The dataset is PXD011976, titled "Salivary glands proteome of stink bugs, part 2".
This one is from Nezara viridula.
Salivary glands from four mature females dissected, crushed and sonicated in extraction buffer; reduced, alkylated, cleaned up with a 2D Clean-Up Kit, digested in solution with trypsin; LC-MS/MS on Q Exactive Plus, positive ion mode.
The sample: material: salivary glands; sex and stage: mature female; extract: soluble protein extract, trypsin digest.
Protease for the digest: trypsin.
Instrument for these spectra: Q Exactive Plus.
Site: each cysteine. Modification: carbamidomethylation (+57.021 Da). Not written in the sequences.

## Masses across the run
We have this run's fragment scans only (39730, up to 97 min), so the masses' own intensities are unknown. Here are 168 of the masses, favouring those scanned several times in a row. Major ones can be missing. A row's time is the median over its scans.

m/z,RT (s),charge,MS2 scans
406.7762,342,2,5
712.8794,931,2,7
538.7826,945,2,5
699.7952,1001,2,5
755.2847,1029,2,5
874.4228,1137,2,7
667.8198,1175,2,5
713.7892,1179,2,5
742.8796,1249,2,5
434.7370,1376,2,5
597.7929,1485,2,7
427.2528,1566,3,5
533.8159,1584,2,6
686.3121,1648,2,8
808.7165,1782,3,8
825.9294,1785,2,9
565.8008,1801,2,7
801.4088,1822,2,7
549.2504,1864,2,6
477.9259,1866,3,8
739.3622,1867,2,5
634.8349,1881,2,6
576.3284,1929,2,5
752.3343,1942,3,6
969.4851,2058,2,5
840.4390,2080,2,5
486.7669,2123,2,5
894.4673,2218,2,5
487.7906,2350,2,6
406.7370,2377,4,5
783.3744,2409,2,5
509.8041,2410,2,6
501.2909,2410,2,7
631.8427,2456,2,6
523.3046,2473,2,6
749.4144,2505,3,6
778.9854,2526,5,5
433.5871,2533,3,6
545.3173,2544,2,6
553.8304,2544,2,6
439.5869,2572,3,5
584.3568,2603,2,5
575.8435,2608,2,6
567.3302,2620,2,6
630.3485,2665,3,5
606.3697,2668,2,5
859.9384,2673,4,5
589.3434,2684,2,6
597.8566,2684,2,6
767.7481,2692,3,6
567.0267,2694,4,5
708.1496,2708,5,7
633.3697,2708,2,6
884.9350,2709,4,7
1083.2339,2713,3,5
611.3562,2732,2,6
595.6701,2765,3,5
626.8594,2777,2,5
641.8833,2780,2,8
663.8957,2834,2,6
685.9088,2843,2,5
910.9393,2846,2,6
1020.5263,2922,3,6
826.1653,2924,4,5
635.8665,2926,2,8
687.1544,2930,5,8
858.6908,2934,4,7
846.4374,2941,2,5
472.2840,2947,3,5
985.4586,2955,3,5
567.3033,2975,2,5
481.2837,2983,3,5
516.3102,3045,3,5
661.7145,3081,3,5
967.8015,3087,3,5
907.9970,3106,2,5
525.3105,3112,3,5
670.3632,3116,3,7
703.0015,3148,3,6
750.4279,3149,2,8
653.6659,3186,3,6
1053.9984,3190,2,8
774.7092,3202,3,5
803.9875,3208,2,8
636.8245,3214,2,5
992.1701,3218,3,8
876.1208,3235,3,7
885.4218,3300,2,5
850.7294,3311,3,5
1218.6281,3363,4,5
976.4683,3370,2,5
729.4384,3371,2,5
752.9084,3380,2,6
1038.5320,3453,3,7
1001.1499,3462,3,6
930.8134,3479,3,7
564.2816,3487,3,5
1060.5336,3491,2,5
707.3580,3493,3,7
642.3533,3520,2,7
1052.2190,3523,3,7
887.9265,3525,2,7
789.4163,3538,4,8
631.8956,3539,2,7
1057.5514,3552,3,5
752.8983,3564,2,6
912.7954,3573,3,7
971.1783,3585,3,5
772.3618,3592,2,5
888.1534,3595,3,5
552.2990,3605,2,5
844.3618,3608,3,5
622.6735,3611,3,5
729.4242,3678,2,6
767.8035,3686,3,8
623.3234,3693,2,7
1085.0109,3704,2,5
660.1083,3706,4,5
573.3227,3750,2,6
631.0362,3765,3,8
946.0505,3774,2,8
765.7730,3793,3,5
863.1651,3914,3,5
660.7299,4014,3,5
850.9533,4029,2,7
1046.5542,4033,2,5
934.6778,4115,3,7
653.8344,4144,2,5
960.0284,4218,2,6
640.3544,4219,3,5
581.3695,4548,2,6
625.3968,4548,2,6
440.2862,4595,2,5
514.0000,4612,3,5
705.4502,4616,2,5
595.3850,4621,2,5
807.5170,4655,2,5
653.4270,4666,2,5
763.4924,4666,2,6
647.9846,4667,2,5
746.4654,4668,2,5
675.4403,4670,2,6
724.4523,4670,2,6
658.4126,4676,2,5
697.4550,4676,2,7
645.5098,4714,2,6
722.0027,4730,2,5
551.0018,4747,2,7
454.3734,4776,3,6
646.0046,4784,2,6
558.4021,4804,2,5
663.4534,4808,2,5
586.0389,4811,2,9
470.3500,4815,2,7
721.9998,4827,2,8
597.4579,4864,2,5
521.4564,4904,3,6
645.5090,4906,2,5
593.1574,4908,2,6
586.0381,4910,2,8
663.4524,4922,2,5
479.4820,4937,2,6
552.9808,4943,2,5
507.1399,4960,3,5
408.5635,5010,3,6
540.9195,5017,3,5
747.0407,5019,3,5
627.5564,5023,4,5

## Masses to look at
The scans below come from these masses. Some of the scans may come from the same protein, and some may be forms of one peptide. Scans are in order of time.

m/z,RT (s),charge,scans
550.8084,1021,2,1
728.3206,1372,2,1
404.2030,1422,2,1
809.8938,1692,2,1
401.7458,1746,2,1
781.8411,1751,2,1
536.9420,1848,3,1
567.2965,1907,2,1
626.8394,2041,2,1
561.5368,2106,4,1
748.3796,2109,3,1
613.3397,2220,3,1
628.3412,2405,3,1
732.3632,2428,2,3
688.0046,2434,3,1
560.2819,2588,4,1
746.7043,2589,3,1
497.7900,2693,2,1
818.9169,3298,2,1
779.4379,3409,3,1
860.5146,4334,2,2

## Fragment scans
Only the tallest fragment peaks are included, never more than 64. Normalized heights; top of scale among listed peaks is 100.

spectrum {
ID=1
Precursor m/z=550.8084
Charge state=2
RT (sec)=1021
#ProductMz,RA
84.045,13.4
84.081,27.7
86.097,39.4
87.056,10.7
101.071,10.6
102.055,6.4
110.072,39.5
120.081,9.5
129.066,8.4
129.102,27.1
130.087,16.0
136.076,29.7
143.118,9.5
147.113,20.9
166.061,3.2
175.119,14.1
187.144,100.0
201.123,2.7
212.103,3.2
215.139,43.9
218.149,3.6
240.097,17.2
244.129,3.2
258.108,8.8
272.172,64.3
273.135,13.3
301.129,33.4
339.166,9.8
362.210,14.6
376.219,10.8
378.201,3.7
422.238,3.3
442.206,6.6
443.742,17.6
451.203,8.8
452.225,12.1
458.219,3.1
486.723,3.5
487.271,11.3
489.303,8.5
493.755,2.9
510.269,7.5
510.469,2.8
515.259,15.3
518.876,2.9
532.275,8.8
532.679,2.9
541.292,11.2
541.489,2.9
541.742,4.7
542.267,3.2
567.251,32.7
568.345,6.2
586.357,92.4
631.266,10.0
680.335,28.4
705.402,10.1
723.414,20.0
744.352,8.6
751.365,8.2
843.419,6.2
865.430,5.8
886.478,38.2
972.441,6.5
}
Annotated peaks:
  147.113 y1 +K
  218.149 y2 +A
  376.219 y4 +GT
  489.303 y5 +I
  586.357 y6 +P
  723.414 y7 +H
  362.210 y7 2+
  886.478 y8 +Y
  443.742 y8 2+
  215.139 b2 +TI
  378.201 b3 +Y
  515.259 b4 +H
  129.102 y1-H2O
  130.087 y1-NH3
  201.123 y2-NH3
  568.345 y6-H2O
  705.402 y7-H2O
  187.144 a2
  273.135 int(YH-CO)
  301.129 int(YH)
  84.081 imm K-NH3
  86.097 imm L/I
  110.072 imm H
  136.076 imm Y
Plausible peptides: {"TIYHPIGTAK": 0.99}

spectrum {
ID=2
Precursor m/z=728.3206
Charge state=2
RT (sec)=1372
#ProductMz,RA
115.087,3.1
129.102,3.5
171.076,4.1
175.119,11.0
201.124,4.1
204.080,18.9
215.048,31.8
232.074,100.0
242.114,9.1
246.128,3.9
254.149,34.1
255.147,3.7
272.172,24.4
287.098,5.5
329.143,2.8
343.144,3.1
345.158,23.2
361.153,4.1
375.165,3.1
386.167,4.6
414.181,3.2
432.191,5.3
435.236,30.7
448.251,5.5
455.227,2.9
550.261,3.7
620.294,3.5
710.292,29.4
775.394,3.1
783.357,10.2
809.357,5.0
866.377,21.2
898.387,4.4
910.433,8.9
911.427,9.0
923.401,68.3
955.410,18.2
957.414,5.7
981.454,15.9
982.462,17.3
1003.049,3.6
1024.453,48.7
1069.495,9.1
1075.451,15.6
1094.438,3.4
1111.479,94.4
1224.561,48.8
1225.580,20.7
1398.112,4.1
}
Annotated peaks:
  175.119 y1 +R
  272.172 y2 +P
  435.236 y3 +Y
  550.261 y4 +D
  710.292 y5 +C
  809.357 y6 +V
  866.377 y7 +G
  923.401 y8 +G
  1024.453 y9 +T
  1111.479 y10 +S
  1224.561 y11 +L
  232.074 b2 +AC
  345.158 b3 +L
  432.191 b4 +S
  255.147 y2-NH3
  414.181 b4-H2O
  204.080 a2
  201.124 int(LS)
  343.144 int(CLS-H2O)
  361.153 int(CLS)
Plausible peptides: {"ACLSTGGVCDYPR": 0.99}

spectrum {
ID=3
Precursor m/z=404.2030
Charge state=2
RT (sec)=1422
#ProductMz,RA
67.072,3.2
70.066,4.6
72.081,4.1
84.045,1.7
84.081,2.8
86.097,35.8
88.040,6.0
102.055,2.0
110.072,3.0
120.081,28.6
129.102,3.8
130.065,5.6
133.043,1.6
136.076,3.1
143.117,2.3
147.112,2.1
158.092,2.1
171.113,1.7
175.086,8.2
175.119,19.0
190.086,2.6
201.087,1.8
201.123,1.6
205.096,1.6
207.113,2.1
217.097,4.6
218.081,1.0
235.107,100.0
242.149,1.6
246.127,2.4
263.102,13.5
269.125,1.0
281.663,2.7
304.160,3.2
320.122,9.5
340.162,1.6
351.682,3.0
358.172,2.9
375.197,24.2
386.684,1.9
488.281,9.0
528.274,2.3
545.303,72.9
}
Annotated peaks:
  175.119 y1 +R
  304.160 y2 +E
  375.197 y3 +A
  488.281 y4 +L
  545.303 y5 +G
  263.102 b2 +DF
  320.122 b3 +G
  158.092 y1-NH3
  358.172 y3-NH3
  528.274 y5-NH3
  88.040 a1
  235.107 a2
  143.117 int(GL-CO)
  171.113 int(GL)
  201.087 int(AE)
  205.096 int(FG)
  242.149 int(GLA)
  84.045 imm E-H2O
  86.097 imm L/I
  102.055 imm E
  120.081 imm F
Plausible peptides: {"DFGLAER": 0.99}

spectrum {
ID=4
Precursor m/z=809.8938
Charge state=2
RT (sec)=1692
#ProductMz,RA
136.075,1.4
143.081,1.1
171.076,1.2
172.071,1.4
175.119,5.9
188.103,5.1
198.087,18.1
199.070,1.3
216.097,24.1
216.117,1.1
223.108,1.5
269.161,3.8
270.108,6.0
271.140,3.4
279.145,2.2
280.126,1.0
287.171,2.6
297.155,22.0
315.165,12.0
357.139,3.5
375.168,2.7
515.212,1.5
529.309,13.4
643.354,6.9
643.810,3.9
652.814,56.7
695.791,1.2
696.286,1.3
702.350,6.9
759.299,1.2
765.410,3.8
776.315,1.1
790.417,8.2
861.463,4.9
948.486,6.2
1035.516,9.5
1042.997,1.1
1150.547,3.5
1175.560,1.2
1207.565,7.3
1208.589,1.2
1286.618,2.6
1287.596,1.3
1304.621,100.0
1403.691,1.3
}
Annotated peaks:
  175.119 y1 +R
  529.309 y5
  643.354 y6 +N
  790.417 y7 +F
  861.463 y8 +A
  948.486 y9 +S
  1035.516 y10 +S
  1150.547 y11 +D
  1207.565 y12 +G
  1304.621 y13 +P
  652.814 y13 2+
  1403.691 y14 +V
  702.350 y14 2+
  216.097 b2 +NT
  315.165 b3 +V
  1286.618 y13-H2O
  1287.596 y13-NH3
  643.810 y13-H2O 2+
  198.087 b2-H2O
  199.070 b2-NH3
  297.155 b3-H2O
  188.103 a2
  287.171 a3
  270.108 int(PGD)
  357.139 int(PGDS)
  515.212 int(PGDSSA)
Plausible peptides: {"NTVPGDSSAFNPSGIR": 0.99}

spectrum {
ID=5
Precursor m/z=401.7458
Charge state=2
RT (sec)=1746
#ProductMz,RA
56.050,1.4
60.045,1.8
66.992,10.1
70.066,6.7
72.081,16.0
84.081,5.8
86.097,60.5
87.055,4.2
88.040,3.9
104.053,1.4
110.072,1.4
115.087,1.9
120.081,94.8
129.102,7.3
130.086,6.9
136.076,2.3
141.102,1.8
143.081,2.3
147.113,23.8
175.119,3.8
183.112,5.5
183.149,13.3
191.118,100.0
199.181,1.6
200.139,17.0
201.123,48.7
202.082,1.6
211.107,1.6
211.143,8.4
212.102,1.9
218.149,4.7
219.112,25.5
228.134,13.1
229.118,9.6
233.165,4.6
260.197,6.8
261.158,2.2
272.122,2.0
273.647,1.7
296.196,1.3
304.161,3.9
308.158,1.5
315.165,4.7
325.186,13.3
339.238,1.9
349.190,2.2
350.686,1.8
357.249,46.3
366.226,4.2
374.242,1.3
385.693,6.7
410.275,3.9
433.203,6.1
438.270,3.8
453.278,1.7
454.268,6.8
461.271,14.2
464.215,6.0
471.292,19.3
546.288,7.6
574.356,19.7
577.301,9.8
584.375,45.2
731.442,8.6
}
Annotated peaks:
  147.113 y1 +K
  260.197 y2 +I
  357.249 y3 +P
  471.292 y4 +N
  584.375 y5 +L
  731.442 y6 +F
  366.226 y6 2+
  219.112 b2 +AF
  129.102 y1-H2O
  130.086 y1-NH3
  339.238 y3-H2O
  453.278 y4-H2O
  454.268 y4-NH3
  191.118 a2
  183.149 int(PI-CO)
  200.139 int(LN-CO)
  211.143 int(PI)
  212.102 int(NP)
  228.134 int(LN)
  233.165 int(FL-CO)
  261.158 int(FL)
  325.186 int(LNP)
  438.270 int(LNPI)
  70.066 imm P
  84.081 imm K-NH3
  86.097 imm L/I
  87.055 imm N
  120.081 imm F
Plausible peptides: {"AFLNPIK": 0.98}

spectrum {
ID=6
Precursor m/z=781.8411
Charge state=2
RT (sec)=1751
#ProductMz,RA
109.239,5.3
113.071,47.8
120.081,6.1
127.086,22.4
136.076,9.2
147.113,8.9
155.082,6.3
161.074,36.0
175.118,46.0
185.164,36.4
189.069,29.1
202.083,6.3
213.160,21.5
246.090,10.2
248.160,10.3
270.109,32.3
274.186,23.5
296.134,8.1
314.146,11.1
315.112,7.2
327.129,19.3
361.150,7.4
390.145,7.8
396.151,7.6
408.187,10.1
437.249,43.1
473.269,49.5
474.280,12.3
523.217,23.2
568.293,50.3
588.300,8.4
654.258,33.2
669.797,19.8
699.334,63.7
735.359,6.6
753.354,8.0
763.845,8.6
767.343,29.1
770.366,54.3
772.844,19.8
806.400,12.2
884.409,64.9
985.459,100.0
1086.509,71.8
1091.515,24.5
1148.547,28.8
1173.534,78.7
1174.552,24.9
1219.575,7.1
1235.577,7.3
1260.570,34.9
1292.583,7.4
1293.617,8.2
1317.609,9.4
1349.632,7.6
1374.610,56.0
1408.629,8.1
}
Annotated peaks:
  175.118 y1 +R
  274.186 y2 +V
  437.249 y3 +Y
  568.293 y4 +M
  699.334 y5 +M
  770.366 y6 +A
  884.409 y7 +N
  985.459 y8 +T
  1086.509 y9 +T
  1173.534 y10 +S
  1260.570 y11 +S
  1374.610 y13 +GG
  189.069 b2 +GM
  246.090 b3 +G
  390.145 b5 +GS
  161.074 a2
  202.083 int(GGS)
  136.076 imm Y
Plausible peptides: {"GMGGSSTTNAMMYVR": 0.99}

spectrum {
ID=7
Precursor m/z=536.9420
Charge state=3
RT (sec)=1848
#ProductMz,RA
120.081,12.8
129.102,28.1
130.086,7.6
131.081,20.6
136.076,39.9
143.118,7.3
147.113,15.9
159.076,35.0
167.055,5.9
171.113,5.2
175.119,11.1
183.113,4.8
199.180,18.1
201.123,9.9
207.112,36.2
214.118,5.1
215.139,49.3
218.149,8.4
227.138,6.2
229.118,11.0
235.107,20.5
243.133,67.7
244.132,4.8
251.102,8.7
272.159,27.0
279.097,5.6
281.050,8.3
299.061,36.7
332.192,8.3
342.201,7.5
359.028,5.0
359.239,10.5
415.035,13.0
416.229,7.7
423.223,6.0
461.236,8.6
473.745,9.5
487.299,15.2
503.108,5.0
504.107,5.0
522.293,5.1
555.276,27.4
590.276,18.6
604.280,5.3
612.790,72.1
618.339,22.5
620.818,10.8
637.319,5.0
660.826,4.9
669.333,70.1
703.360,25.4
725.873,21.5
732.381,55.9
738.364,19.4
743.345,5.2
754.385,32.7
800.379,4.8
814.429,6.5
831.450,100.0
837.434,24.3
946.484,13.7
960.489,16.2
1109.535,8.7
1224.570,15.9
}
Annotated peaks:
  147.113 y1 +K
  218.149 y2 +A
  332.192 y3 +N
  461.236 y4 +E
  590.276 y5 +E
  703.360 y6 +L
  831.450 y7 +K
  416.229 y7 2+
  946.484 y8 +D
  473.745 y8 2+
  1109.535 y9 +Y
  555.276 y9 2+
  1224.570 y10 +D
  612.790 y10 2+
  669.333 y11 2+ +I
  725.873 y12 2+ +L
  754.385 y13 2+ +G
  159.076 b2 +TG
  272.159 b3 +L
  129.102 y1-H2O
  130.086 y1-NH3
  201.123 y2-NH3
  814.429 y7-NH3
  604.280 y10-NH3 2+
  131.081 a2
  143.118 int(GL-CO)
  171.113 int(GL)
  215.139 int(LE-CO)
  229.118 int(ID)
  243.133 int(LE)
  251.102 int(DY-CO)
  279.097 int(DY)
  342.201 int(LID)
  136.076 imm Y
Plausible peptides: {"TGLIDYDKLEENAK": 0.99}

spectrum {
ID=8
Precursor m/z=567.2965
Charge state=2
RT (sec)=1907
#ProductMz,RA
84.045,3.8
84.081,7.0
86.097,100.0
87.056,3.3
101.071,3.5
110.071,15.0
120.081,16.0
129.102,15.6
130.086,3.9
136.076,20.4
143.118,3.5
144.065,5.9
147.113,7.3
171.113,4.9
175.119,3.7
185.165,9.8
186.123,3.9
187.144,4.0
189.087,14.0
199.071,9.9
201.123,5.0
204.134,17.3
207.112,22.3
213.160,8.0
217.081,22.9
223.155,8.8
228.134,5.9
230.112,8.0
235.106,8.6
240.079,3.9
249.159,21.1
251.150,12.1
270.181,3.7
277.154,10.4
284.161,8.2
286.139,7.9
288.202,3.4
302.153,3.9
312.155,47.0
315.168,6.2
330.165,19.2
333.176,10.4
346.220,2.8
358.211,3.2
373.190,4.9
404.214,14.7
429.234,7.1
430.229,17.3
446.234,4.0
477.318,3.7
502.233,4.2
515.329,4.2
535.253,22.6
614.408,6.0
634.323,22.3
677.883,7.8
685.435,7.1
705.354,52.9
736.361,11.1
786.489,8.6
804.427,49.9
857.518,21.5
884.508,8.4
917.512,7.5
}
Annotated peaks:
  147.113 y1 +K
  204.134 y2 +G
  333.176 y3 +E
  404.214 y4 +A
  535.253 y5 +M
  634.323 y6 +V
  705.354 y7 +A
  804.427 y8 +V
  917.512 y9 +I
  217.081 b2 +DT
  330.165 b3 +I
  429.234 b4 +V
  129.102 y1-H2O
  130.086 y1-NH3
  186.123 y2-H2O
  315.168 y3-H2O
  199.071 b2-H2O
  312.155 b3-H2O
  189.087 a2
  143.118 int(VA-CO)
  171.113 int(VA)
  185.165 int(IV-CO)
  213.160 int(IV)
  270.181 int(VAV)
  302.153 int(AVM)
  373.190 int(AVMA)
  84.045 imm E-H2O
  84.081 imm K-NH3
  86.097 imm L/I
Plausible peptides: {"DTIVAVMAEGK": 0.99}

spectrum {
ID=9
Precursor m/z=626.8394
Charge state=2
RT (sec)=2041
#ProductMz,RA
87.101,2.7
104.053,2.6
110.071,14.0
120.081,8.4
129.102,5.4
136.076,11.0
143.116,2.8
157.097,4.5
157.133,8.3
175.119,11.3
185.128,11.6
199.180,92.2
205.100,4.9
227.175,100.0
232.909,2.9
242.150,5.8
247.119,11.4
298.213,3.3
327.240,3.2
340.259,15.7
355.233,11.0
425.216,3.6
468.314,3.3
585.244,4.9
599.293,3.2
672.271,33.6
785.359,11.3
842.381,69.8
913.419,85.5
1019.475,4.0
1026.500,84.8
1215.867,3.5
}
Annotated peaks:
  175.119 y1 +R
  425.216 y3 +YS
  585.244 y4 +C
  672.271 y5 +S
  785.359 y6 +I
  842.381 y7 +G
  913.419 y8 +A
  1026.500 y9 +I
  227.175 b2 +II
  340.259 b3 +I
  468.314 b5 +AG
  199.180 a2
  157.133 int(IA-CO)
  185.128 int(IA)
  242.150 int(IAG)
  298.213 int(IIA)
  355.233 int(IIAG)
  136.076 imm Y
Plausible peptides: {"IIIAGISCYSR": 0.99}

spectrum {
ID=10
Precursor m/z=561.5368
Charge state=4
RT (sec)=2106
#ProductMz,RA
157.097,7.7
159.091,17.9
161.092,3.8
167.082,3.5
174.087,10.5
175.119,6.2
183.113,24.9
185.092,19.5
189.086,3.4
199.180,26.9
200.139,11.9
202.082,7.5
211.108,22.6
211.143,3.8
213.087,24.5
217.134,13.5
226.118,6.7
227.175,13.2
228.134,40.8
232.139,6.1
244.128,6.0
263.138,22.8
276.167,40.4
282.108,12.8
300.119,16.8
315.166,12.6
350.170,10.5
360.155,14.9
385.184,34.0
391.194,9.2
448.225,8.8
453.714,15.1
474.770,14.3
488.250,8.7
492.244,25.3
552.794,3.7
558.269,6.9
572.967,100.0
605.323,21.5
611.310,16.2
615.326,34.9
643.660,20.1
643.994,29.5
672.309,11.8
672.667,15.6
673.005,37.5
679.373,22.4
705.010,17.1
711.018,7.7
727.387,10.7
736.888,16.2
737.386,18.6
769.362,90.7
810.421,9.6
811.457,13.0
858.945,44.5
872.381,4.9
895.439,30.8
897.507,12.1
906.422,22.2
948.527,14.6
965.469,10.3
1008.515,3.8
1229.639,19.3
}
Annotated peaks:
  175.119 y1 +R
  232.139 y2 +G
  558.269 y4 +YY
  672.309 y5 +N
  769.362 y6 +P
  385.184 y6 2+
  906.422 y7 +H
  453.714 y7 2+
  1229.639 y10 +PLI
  615.326 y10 2+
  679.373 y11 2+ +K
  736.888 y12 2+ +D
  810.421 y13 2+ +F
  858.945 y14 2+ +P
  572.967 y14 3+
  611.310 y15 3+ +D
  643.660 y16 3+ +P
  672.667 y17 3+ +S
  228.134 b2 +LN
  315.166 b3 +S
  211.108 b2-NH3
  200.139 a2
  157.097 int(SP-CO)
  167.082 int(SP-H2O)
  174.087 int(NS-CO)
  185.092 int(SP)
  199.180 int(LI-CO)
  202.082 int(NS)
  211.143 int(PL)
  213.087 int(PD)
  227.175 int(LI)
  244.128 int(DK)
  282.108 int(SPD-H2O)
  300.119 int(SPD)
  360.155 int(DPF)
  488.250 int(PFDK)
  643.994 y16 3+ M+1
  737.386 y12 2+ M+1
Plausible peptides: {"LNSPDPFDKPLIHPNYYGR": 0.99}

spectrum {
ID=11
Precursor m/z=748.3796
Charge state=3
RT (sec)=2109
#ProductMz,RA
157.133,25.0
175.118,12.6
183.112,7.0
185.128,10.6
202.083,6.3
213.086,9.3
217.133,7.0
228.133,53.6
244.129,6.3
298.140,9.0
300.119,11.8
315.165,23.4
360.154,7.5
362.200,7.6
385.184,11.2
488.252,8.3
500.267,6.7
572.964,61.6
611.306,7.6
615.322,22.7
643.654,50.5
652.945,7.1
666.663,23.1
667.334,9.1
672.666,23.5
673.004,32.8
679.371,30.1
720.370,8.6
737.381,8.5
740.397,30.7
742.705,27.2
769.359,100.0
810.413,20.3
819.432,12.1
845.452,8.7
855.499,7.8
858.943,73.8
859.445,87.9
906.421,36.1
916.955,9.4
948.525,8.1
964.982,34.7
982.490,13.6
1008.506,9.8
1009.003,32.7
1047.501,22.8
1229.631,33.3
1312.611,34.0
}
The same neutral mass as scan 10, in a different charge state and at about the same time. Shared peaks include that scan's y7, y10, y10 2+, y11 2+, y13 2+, y14 2+, y16 3+ and y17 3+.
Annotated peaks:
  175.118 y1 +R
  769.359 y6
  385.184 y6 2+
  906.421 y7 +H
  1229.631 y10 +PLI
  615.322 y10 2+
  679.371 y11 2+ +K
  810.413 y13 2+ +FD
  858.943 y14 2+ +P
  964.982 y16 2+ +PD
  643.654 y16 3+
  1008.506 y17 2+ +S
  672.666 y17 3+
  228.133 b2 +LN
  315.165 b3 +S
  298.140 b3-NH3
  742.705 p-NH3 3+
  202.083 int(NS)
  213.086 int(PD)
  244.129 int(DK)
  300.119 int(SPD)
  360.154 int(DPF)
  488.252 int(PFDK)
  673.004 y17 3+ M+1
  859.445 y14 2+ M+1
Plausible peptides: {"LNSPDPFDKPLIHPNYYGR": 0.99}

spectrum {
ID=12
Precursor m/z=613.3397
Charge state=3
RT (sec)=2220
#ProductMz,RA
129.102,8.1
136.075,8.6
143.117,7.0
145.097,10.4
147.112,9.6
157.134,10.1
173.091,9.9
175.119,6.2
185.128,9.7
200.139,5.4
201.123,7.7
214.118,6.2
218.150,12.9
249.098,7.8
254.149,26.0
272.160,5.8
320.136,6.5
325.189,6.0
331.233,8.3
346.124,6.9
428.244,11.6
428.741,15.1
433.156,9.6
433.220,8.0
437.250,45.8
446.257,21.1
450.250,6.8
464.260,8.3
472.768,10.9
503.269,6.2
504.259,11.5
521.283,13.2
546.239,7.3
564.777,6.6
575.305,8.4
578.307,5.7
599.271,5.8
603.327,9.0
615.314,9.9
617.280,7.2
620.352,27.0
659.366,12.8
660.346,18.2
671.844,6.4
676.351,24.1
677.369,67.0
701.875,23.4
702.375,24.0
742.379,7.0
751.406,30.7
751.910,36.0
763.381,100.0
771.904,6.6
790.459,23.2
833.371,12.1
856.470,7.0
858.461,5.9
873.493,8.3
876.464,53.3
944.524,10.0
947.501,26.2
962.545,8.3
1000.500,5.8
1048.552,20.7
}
Annotated peaks:
  147.112 y1 +K
  218.150 y2 +A
  331.233 y3 +I
  446.257 y4 +D
  575.305 y5 +E
  676.351 y6 +T
  763.381 y7 +S
  876.464 y8 +L
  947.501 y9 +A
  1048.552 y10 +T
  659.366 y13 2+ +VGI
  450.250 b4
  521.283 b5 +A
  620.352 b6 +V
  677.369 b7 +G
  790.459 b8 +I
  962.545 b10 +TA
  129.102 y1-H2O
  200.139 y2-H2O
  201.123 y2-NH3
  428.244 y4-H2O
  858.461 y8-H2O
  249.098 b2-NH3
  320.136 b3-NH3
  433.220 b4-NH3
  503.269 b5-H2O
  504.259 b5-NH3
  603.327 b6-NH3
  660.346 b7-NH3
  873.493 b9-H2O
  437.250 b9-H2O 2+
  944.524 b10-H2O
  472.768 b10-H2O 2+
  145.097 int(TA-CO)
  157.134 int(AL-CO)
  173.091 int(TA)
  185.128 int(AL)
  254.149 int(GIT-H2O)
  272.160 int(GIT)
  346.124 int(TED)
  433.156 int(STED)
Plausible peptides: {"QHALAVGITALSTEDIAK": 0.99}

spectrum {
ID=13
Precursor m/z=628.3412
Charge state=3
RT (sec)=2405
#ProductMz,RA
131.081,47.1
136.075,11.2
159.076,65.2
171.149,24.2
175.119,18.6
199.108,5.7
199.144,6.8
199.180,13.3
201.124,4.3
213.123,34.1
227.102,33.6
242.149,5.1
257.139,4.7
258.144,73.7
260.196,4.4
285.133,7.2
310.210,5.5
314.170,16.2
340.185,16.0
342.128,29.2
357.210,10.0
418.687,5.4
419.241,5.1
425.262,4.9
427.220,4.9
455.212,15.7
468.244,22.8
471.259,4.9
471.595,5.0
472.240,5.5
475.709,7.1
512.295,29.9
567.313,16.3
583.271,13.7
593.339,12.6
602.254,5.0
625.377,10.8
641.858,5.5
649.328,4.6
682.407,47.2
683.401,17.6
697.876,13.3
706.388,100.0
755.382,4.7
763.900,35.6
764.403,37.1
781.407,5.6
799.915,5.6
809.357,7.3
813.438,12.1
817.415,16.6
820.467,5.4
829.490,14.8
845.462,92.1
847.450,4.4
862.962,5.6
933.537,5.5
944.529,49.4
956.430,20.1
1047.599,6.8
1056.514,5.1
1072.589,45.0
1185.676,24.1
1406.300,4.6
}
Annotated peaks:
  175.119 y1 +R
  425.262 y3 +HL
  512.295 y4 +S
  625.377 y5 +I
  845.462 y7 +YG
  944.529 y8 +V
  1072.589 y9 +Q
  1185.676 y10 +L
  593.339 y10 2+
  706.388 y12 2+ +PE
  763.900 y13 2+ +D
  813.438 y14 2+ +V
  862.962 y15 2+ +V
  159.076 b2 +SA
  258.144 b3 +V
  357.210 b4 +V
  472.240 b5 +D
  697.876 y12-NH3 2+
  755.382 y13-NH3 2+
  131.081 a2
  171.149 int(VV-CO)
  199.108 int(PE-CO)
  199.144 int(VV)
  201.124 int(IS)
  227.102 int(PE)
  242.149 int(LQ)
  314.170 int(VVD)
  340.185 int(PEL)
  342.128 int(DPE)
  455.212 int(DPEL)
  468.244 int(PELQ)
  567.313 int(PELQV)
  136.075 imm Y
  764.403 y13 2+ M+1
Plausible peptides: {"SAVVDPELQVYGISHLR": 0.99}

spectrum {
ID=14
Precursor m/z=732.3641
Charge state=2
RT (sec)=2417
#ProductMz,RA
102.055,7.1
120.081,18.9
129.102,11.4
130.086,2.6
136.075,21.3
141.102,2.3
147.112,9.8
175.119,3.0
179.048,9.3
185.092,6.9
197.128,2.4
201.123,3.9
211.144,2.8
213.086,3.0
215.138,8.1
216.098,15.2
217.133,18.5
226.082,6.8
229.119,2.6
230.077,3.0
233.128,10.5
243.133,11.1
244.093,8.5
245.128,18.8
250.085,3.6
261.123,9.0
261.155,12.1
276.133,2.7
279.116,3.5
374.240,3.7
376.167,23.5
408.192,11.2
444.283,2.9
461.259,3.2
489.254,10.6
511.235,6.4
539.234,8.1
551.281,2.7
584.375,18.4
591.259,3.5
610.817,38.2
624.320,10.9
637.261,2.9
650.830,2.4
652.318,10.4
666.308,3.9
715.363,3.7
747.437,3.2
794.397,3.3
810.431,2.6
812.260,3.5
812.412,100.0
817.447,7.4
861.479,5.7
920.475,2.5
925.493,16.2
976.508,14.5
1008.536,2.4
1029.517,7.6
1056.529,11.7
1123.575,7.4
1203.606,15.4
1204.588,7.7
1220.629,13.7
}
Annotated peaks:
  147.112 y1 +K
  715.363 y6
  812.412 y7 +P
  925.493 y8 +L
  1056.529 y9 +M
  1203.606 y10 +F
  650.830 y11 2+ +P
  261.123 b2 +YP
  408.192 b3 +F
  539.234 b4 +M
  652.318 b5 +L
  129.102 y1-H2O
  130.086 y1-NH3
  794.397 y7-H2O
  233.128 a2
  511.235 a4
  624.320 a5
  211.144 int(LP)
  217.133 int(PF-CO)
  245.128 int(PF)
  279.116 int(FM)
  376.167 int(PFM)
  489.254 int(PFML)
  551.281 int(PPEQV)
  666.308 int(PPEQVD)
  102.055 imm E
  120.081 imm F
  136.075 imm Y
Plausible peptides: {"YPFMLPPEQVDK": 0.95}
Probable second peptide in the scan: NEPFDNYPLLGGK [z=2] - b2 244.093, y3 261.155, y4 374.240, y6 584.375, y7 747.437, y8 861.479, y9 976.508, y10 1123.575, y11 1220.629

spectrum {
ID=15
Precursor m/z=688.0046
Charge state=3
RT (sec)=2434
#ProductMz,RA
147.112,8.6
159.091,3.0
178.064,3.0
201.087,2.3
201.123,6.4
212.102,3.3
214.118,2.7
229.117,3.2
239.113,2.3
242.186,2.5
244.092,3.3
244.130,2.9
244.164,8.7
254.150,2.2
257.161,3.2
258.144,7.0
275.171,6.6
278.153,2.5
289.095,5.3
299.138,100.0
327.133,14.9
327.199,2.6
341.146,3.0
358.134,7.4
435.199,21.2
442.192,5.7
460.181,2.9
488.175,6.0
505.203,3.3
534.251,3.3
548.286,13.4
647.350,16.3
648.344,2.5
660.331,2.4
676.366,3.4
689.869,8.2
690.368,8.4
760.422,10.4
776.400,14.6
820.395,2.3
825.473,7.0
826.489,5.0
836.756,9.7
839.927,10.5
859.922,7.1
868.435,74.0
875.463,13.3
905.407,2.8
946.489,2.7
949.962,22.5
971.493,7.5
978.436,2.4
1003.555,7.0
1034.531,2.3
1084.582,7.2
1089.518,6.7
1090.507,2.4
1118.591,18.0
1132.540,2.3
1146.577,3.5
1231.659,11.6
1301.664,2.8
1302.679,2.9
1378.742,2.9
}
Annotated peaks:
  147.112 y1 +K
  275.171 y2 +Q
  435.199 y3 +C
  548.286 y4 +L
  647.350 y5 +V
  776.400 y6 +E
  875.463 y7 +V
  1003.555 y8 +K
  1118.591 y9 +D
  1231.659 y10 +I
  1378.742 y11 +F
  689.869 y11 2+
  839.927 y14 2+ +GNE
  868.435 y15 2+ +G
  949.962 y16 2+ +Y
  327.133 b2 +YY
  257.161 y2-H2O
  258.144 y2-NH3
  859.922 y15-NH3 2+
  299.138 a2
  201.123 int(ID-CO)
  229.117 int(ID)
  244.092 int(NE)
  244.130 int(DK)
  289.095 int(CQ)
  358.134 int(GGNE)
  690.368 y11 2+ M+1
Plausible peptides: {"YYGGNEFIDKVEVLCQK": 0.99}

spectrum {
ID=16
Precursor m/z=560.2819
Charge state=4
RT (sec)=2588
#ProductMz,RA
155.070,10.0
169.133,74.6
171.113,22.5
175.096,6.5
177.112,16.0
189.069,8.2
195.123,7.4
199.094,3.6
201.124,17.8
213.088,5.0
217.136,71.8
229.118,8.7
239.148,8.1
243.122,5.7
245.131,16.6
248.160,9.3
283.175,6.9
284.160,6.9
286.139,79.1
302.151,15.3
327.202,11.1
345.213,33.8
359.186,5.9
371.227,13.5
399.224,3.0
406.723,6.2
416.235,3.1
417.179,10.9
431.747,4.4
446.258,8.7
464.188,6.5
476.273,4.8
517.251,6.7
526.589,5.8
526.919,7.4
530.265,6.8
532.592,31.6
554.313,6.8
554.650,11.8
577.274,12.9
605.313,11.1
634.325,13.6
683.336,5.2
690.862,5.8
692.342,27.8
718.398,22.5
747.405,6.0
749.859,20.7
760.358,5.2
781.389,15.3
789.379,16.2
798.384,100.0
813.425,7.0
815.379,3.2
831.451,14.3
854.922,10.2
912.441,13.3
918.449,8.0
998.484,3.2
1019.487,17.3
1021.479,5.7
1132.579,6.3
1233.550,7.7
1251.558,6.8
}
Annotated peaks:
  248.160 y2 +TK
  345.213 y3 +P
  446.258 y4 +T
  781.389 y7 +GFM
  918.449 y8 +H
  1019.487 y9 +T
  1132.579 y10 +L
  692.342 y13 2+ +GGH
  749.859 y14 2+ +D
  798.384 y15 2+ +P
  532.592 y15 3+
  854.922 y16 2+ +L
  245.131 b2 +IM
  302.151 b3 +G
  530.265 b5 +LD
  912.441 b9
  327.202 y3-H2O
  683.336 y13-H2O 2+
  789.379 y15-H2O 2+
  217.136 a2
  171.113 int(GL)
  189.069 int(MG)
  201.124 int(LD-CO)
  213.088 int(PD)
  229.118 int(LD)
  286.139 int(GLD)
  399.224 int(GLDL)
  417.179 int(MGLD)
  464.188 int(PDGGH)
  577.274 int(PDGGHL)
Plausible peptides: {"IMGLDLPDGGHLTHGFMTPTK": 0.98}

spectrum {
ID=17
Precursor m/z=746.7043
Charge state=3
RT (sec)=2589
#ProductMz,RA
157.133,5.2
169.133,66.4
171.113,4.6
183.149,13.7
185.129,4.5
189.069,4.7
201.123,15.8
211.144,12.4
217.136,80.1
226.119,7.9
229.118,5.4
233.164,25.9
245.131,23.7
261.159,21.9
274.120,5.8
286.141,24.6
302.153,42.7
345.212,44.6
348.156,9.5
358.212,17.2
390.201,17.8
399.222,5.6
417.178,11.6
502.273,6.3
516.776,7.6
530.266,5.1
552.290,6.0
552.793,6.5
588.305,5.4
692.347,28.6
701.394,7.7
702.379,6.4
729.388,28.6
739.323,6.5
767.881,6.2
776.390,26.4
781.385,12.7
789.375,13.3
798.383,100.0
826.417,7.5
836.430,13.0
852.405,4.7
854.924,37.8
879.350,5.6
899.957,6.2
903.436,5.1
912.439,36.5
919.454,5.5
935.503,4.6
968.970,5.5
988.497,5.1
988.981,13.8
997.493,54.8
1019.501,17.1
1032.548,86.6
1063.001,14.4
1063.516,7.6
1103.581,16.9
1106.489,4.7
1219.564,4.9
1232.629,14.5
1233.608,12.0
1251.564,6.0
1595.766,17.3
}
The same neutral mass as scan 16, in a different charge state and at about the same time. Shared peaks include scan 16's b5, b9, y3, y7, y9, y13 2+, y15 2+ and y16 2+.
Annotated peaks:
  345.212 y3 +PTK
  781.385 y7
  1019.501 y9 +TH
  692.347 y13 2+
  1595.766 y15 +PD
  798.383 y15 2+
  854.924 y16 2+ +L
  968.970 y18 2+ +LD
  997.493 y19 2+ +G
  1063.001 y20 2+ +M
  245.131 b2 +IM
  302.153 b3 +G
  530.266 b5 +LD
  912.439 b9
  789.375 y15-H2O 2+
  903.436 y17-H2O 2+
  988.497 y19-H2O 2+
  988.981 y19-NH3 2+
  217.136 a2
  171.113 int(GL)
  183.149 int(LP-CO)
  189.069 int(MG)
  201.123 int(LD-CO)
  211.144 int(LP)
  229.118 int(LD)
  286.141 int(GLD)
  399.222 int(GLDL)
  417.178 int(MGLD)
Plausible peptides: {"IMGLDLPDGGHLTHGFMTPTK": 0.99}

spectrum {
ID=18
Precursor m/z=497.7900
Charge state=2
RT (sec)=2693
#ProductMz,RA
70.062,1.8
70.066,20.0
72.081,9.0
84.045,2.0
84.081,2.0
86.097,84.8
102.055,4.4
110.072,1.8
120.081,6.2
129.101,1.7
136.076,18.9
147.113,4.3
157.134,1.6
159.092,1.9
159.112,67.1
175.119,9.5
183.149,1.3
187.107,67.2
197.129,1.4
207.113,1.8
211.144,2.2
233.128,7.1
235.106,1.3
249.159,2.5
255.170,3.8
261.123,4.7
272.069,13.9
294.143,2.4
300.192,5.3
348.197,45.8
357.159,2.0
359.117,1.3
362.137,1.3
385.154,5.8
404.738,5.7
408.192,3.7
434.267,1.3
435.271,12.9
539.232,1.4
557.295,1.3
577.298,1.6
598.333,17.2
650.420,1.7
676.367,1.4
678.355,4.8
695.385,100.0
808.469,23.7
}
Annotated peaks:
  175.119 y1 +R
  435.271 y3 +FL
  598.333 y4 +Y
  695.385 y5 +P
  348.197 y5 2+
  808.469 y6 +L
  404.738 y6 2+
  187.107 b2 +SV
  300.192 b3 +L
  678.355 y5-NH3
  159.112 a2
  183.149 int(LP-CO)
  211.144 int(LP)
  233.128 int(PY-CO)
  261.123 int(PY)
  408.192 int(PYF)
  70.066 imm P
  72.081 imm V
  86.097 imm L/I
  120.081 imm F
  136.076 imm Y
Plausible peptides: {"SVLPYFLR": 0.99}

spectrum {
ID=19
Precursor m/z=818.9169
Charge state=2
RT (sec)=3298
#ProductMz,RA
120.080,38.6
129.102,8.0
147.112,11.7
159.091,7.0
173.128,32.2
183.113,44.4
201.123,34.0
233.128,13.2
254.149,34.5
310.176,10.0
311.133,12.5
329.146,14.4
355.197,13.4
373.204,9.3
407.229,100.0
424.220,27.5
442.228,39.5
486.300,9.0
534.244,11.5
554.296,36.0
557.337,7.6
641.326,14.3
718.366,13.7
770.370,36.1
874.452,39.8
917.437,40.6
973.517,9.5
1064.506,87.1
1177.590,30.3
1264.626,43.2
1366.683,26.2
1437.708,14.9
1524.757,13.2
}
Annotated peaks:
  147.112 y1 +K
  310.176 y2 +Y
  407.229 y3 +P
  554.296 y4 +F
  641.326 y5 +S
  770.370 y6 +E
  917.437 y7 +F
  1064.506 y8 +F
  1177.590 y9 +I
  1264.626 y10 +S
  201.123 b2 +IS
  373.204 b4 +AT
  129.102 y1-H2O
  183.113 b2-H2O
  254.149 b3-H2O
  355.197 b4-H2O
  442.228 b5-H2O
  173.128 a2
  120.080 imm F
Plausible peptides: {"ISATSIFFESFPYK": 0.99}

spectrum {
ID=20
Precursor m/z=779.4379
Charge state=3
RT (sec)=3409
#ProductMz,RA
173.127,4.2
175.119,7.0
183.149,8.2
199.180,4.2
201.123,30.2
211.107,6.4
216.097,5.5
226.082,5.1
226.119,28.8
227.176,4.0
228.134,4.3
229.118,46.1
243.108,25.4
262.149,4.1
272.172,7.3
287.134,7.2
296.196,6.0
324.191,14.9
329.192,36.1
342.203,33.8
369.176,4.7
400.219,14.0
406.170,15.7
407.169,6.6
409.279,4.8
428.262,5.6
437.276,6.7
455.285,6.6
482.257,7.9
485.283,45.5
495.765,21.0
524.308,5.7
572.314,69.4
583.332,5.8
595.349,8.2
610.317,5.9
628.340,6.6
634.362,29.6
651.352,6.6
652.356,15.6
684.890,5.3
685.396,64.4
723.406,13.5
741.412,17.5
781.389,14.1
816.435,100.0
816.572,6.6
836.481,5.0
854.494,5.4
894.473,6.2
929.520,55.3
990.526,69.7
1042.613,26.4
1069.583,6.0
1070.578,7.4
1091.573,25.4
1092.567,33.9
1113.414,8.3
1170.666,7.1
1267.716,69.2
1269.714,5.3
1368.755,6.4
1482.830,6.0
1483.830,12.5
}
Annotated peaks:
  175.119 y1 +R
  272.172 y2 +P
  329.192 y3 +G
  428.262 y4 +V
  485.283 y5 +G
  572.314 y6 +S
  685.396 y7 +L
  816.435 y8 +M
  929.520 y9 +L
  1042.613 y10 +L
  1170.666 y11 +Q
  1267.716 y12 +P
  634.362 y12 2+
  1368.755 y13 +T
  684.890 y13 2+
  229.118 b2 +EV
  342.203 b3 +I
  455.285 b4 +L
  741.412 b8
  854.494 b9 +I
  1069.583 b11 +NT
  211.107 b2-H2O
  324.191 b3-H2O
  437.276 b4-H2O
  524.308 b5-H2O
  595.349 b6-H2O
  723.406 b8-H2O
  836.481 b9-H2O
  201.123 a2
  199.180 int(IL-CO)
  216.097 int(NT)
  226.119 int(PQ)
  227.176 int(IL)
  228.134 int(IN)
  287.134 int(SAGA)
  400.219 int(AINT)
  1070.578 b11 M+1
Plausible peptides: {"EVILSAGAINTPQLLMLSGVGPR": 0.99}

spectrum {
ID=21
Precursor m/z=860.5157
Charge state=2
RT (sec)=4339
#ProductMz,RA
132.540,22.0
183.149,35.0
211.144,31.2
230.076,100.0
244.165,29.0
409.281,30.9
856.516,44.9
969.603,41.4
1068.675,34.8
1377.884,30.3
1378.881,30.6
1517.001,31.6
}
Annotated peaks:
  244.165 y2 +PK
  856.516 y8
  969.603 y9 +I
  1068.675 y10 +V
  1377.884 y13 +PIV
  230.076 b2 +DN
  183.149 int(LP-CO)
  211.144 int(LP)
  409.281 int(PIVV)
  1378.881 y13 M+1
Plausible peptides: {"DNLPIVVIGLTLLDPK": 0.90}

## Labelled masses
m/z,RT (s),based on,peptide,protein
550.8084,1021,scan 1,TIYHPIGTAK,Glucose-methanol-choline oxidoreductase N-terminal domain-containing protein (A0A9P0DYD9)
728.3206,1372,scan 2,ACLSTGGVCDYPR,Glucose-methanol-choline oxidoreductase N-terminal domain-containing protein (A0A9P0DYD9)
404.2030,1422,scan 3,DFGLAER,Glucose-methanol-choline oxidoreductase N-terminal domain-containing protein (A0A9P0DYD9)
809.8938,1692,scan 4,NTVPGDSSAFNPSGIR,Serine hydroxymethyltransferase (A0A9P0H211)
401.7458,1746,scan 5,AFLNPIK,Glucose-methanol-choline oxidoreductase N-terminal domain-containing protein (A0A9P0DYD9)
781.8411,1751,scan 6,GMGGSSTTNAMMYVR,Glucose-methanol-choline oxidoreductase N-terminal domain-containing protein (A0A9P0DYD9)
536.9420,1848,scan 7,TGLIDYDKLEENAK,Serine hydroxymethyltransferase (A0A9P0H211)
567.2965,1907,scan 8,DTIVAVMAEGK,PUA domain-containing protein (A0A9P0HAP6)
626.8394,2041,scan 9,IIIAGISCYSR,Serine hydroxymethyltransferase (A0A9P0H211)
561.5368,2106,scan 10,LNSPDPFDKPLIHPNYYGR,Glucose-methanol-choline oxidoreductase N-terminal domain-containing protein (A0A9P0DYD9)
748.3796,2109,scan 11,LNSPDPFDKPLIHPNYYGR,Glucose-methanol-choline oxidoreductase N-terminal domain-containing protein (A0A9P0DYD9)
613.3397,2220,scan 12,QHALAVGITALSTEDIAK,PUA domain-containing protein (A0A9P0HAP6)
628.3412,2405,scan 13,SAVVDPELQVYGISHLR,Glucose-methanol-choline oxidoreductase N-terminal domain-containing protein (A0A9P0DYD9)
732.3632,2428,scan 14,YPFMLPPEQVDK,PUA domain-containing protein (A0A9P0HAP6)
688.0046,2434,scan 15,YYGGNEFIDKVEVLCQK,Serine hydroxymethyltransferase (A0A9P0H211)
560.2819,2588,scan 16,IMGLDLPDGGHLTHGFMTPTK,Serine hydroxymethyltransferase (A0A9P0H211)
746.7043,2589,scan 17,IMGLDLPDGGHLTHGFMTPTK,Serine hydroxymethyltransferase (A0A9P0H211)
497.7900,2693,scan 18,SVLPYFLR,Glucose-methanol-choline oxidoreductase N-terminal domain-containing protein (A0A9P0DYD9)
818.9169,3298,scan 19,ISATSIFFESFPYK,Serine hydroxymethyltransferase (A0A9P0H211)
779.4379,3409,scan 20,EVILSAGAINTPQLLMLSGVGPR,Glucose-methanol-choline oxidoreductase N-terminal domain-containing protein (A0A9P0DYD9)
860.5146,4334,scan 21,DNLPIVVIGLTLLDPK,Glucose-methanol-choline oxidoreductase N-terminal domain-containing protein (A0A9P0DYD9)

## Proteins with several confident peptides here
- Scans 1, 2, 3, 5, 6, 10, 11, 13, 18, 20 and 21: 10 peptides of Glucose-methanol-choline oxidoreductase N-terminal domain-containing protein (NEZAVI_LOCUS556, A0A9P0DYD9). These scans cover residues 109-121, 124-138, 159-166, 208-214, 242-248, 292-314, 409-424, 431-449, 509-518 and 526-542 of its 590 residues.
- Scans 4, 7, 9, 15, 16, 17 and 19: 6 peptides of Serine hydroxymethyltransferase (NEZAVI_LOCUS2995, A0A9P0H211). These scans cover residues 96-112, 152-172, 174-187, 192-205, 211-221 and 390-405 of its 485 residues.
- Scans 8, 12 and 14: 3 peptides of PUA domain-containing protein (NEZAVI_LOCUS8130, A0A9P0HAP6). These scans cover residues 10-21 and 51-79 of its 103 residues.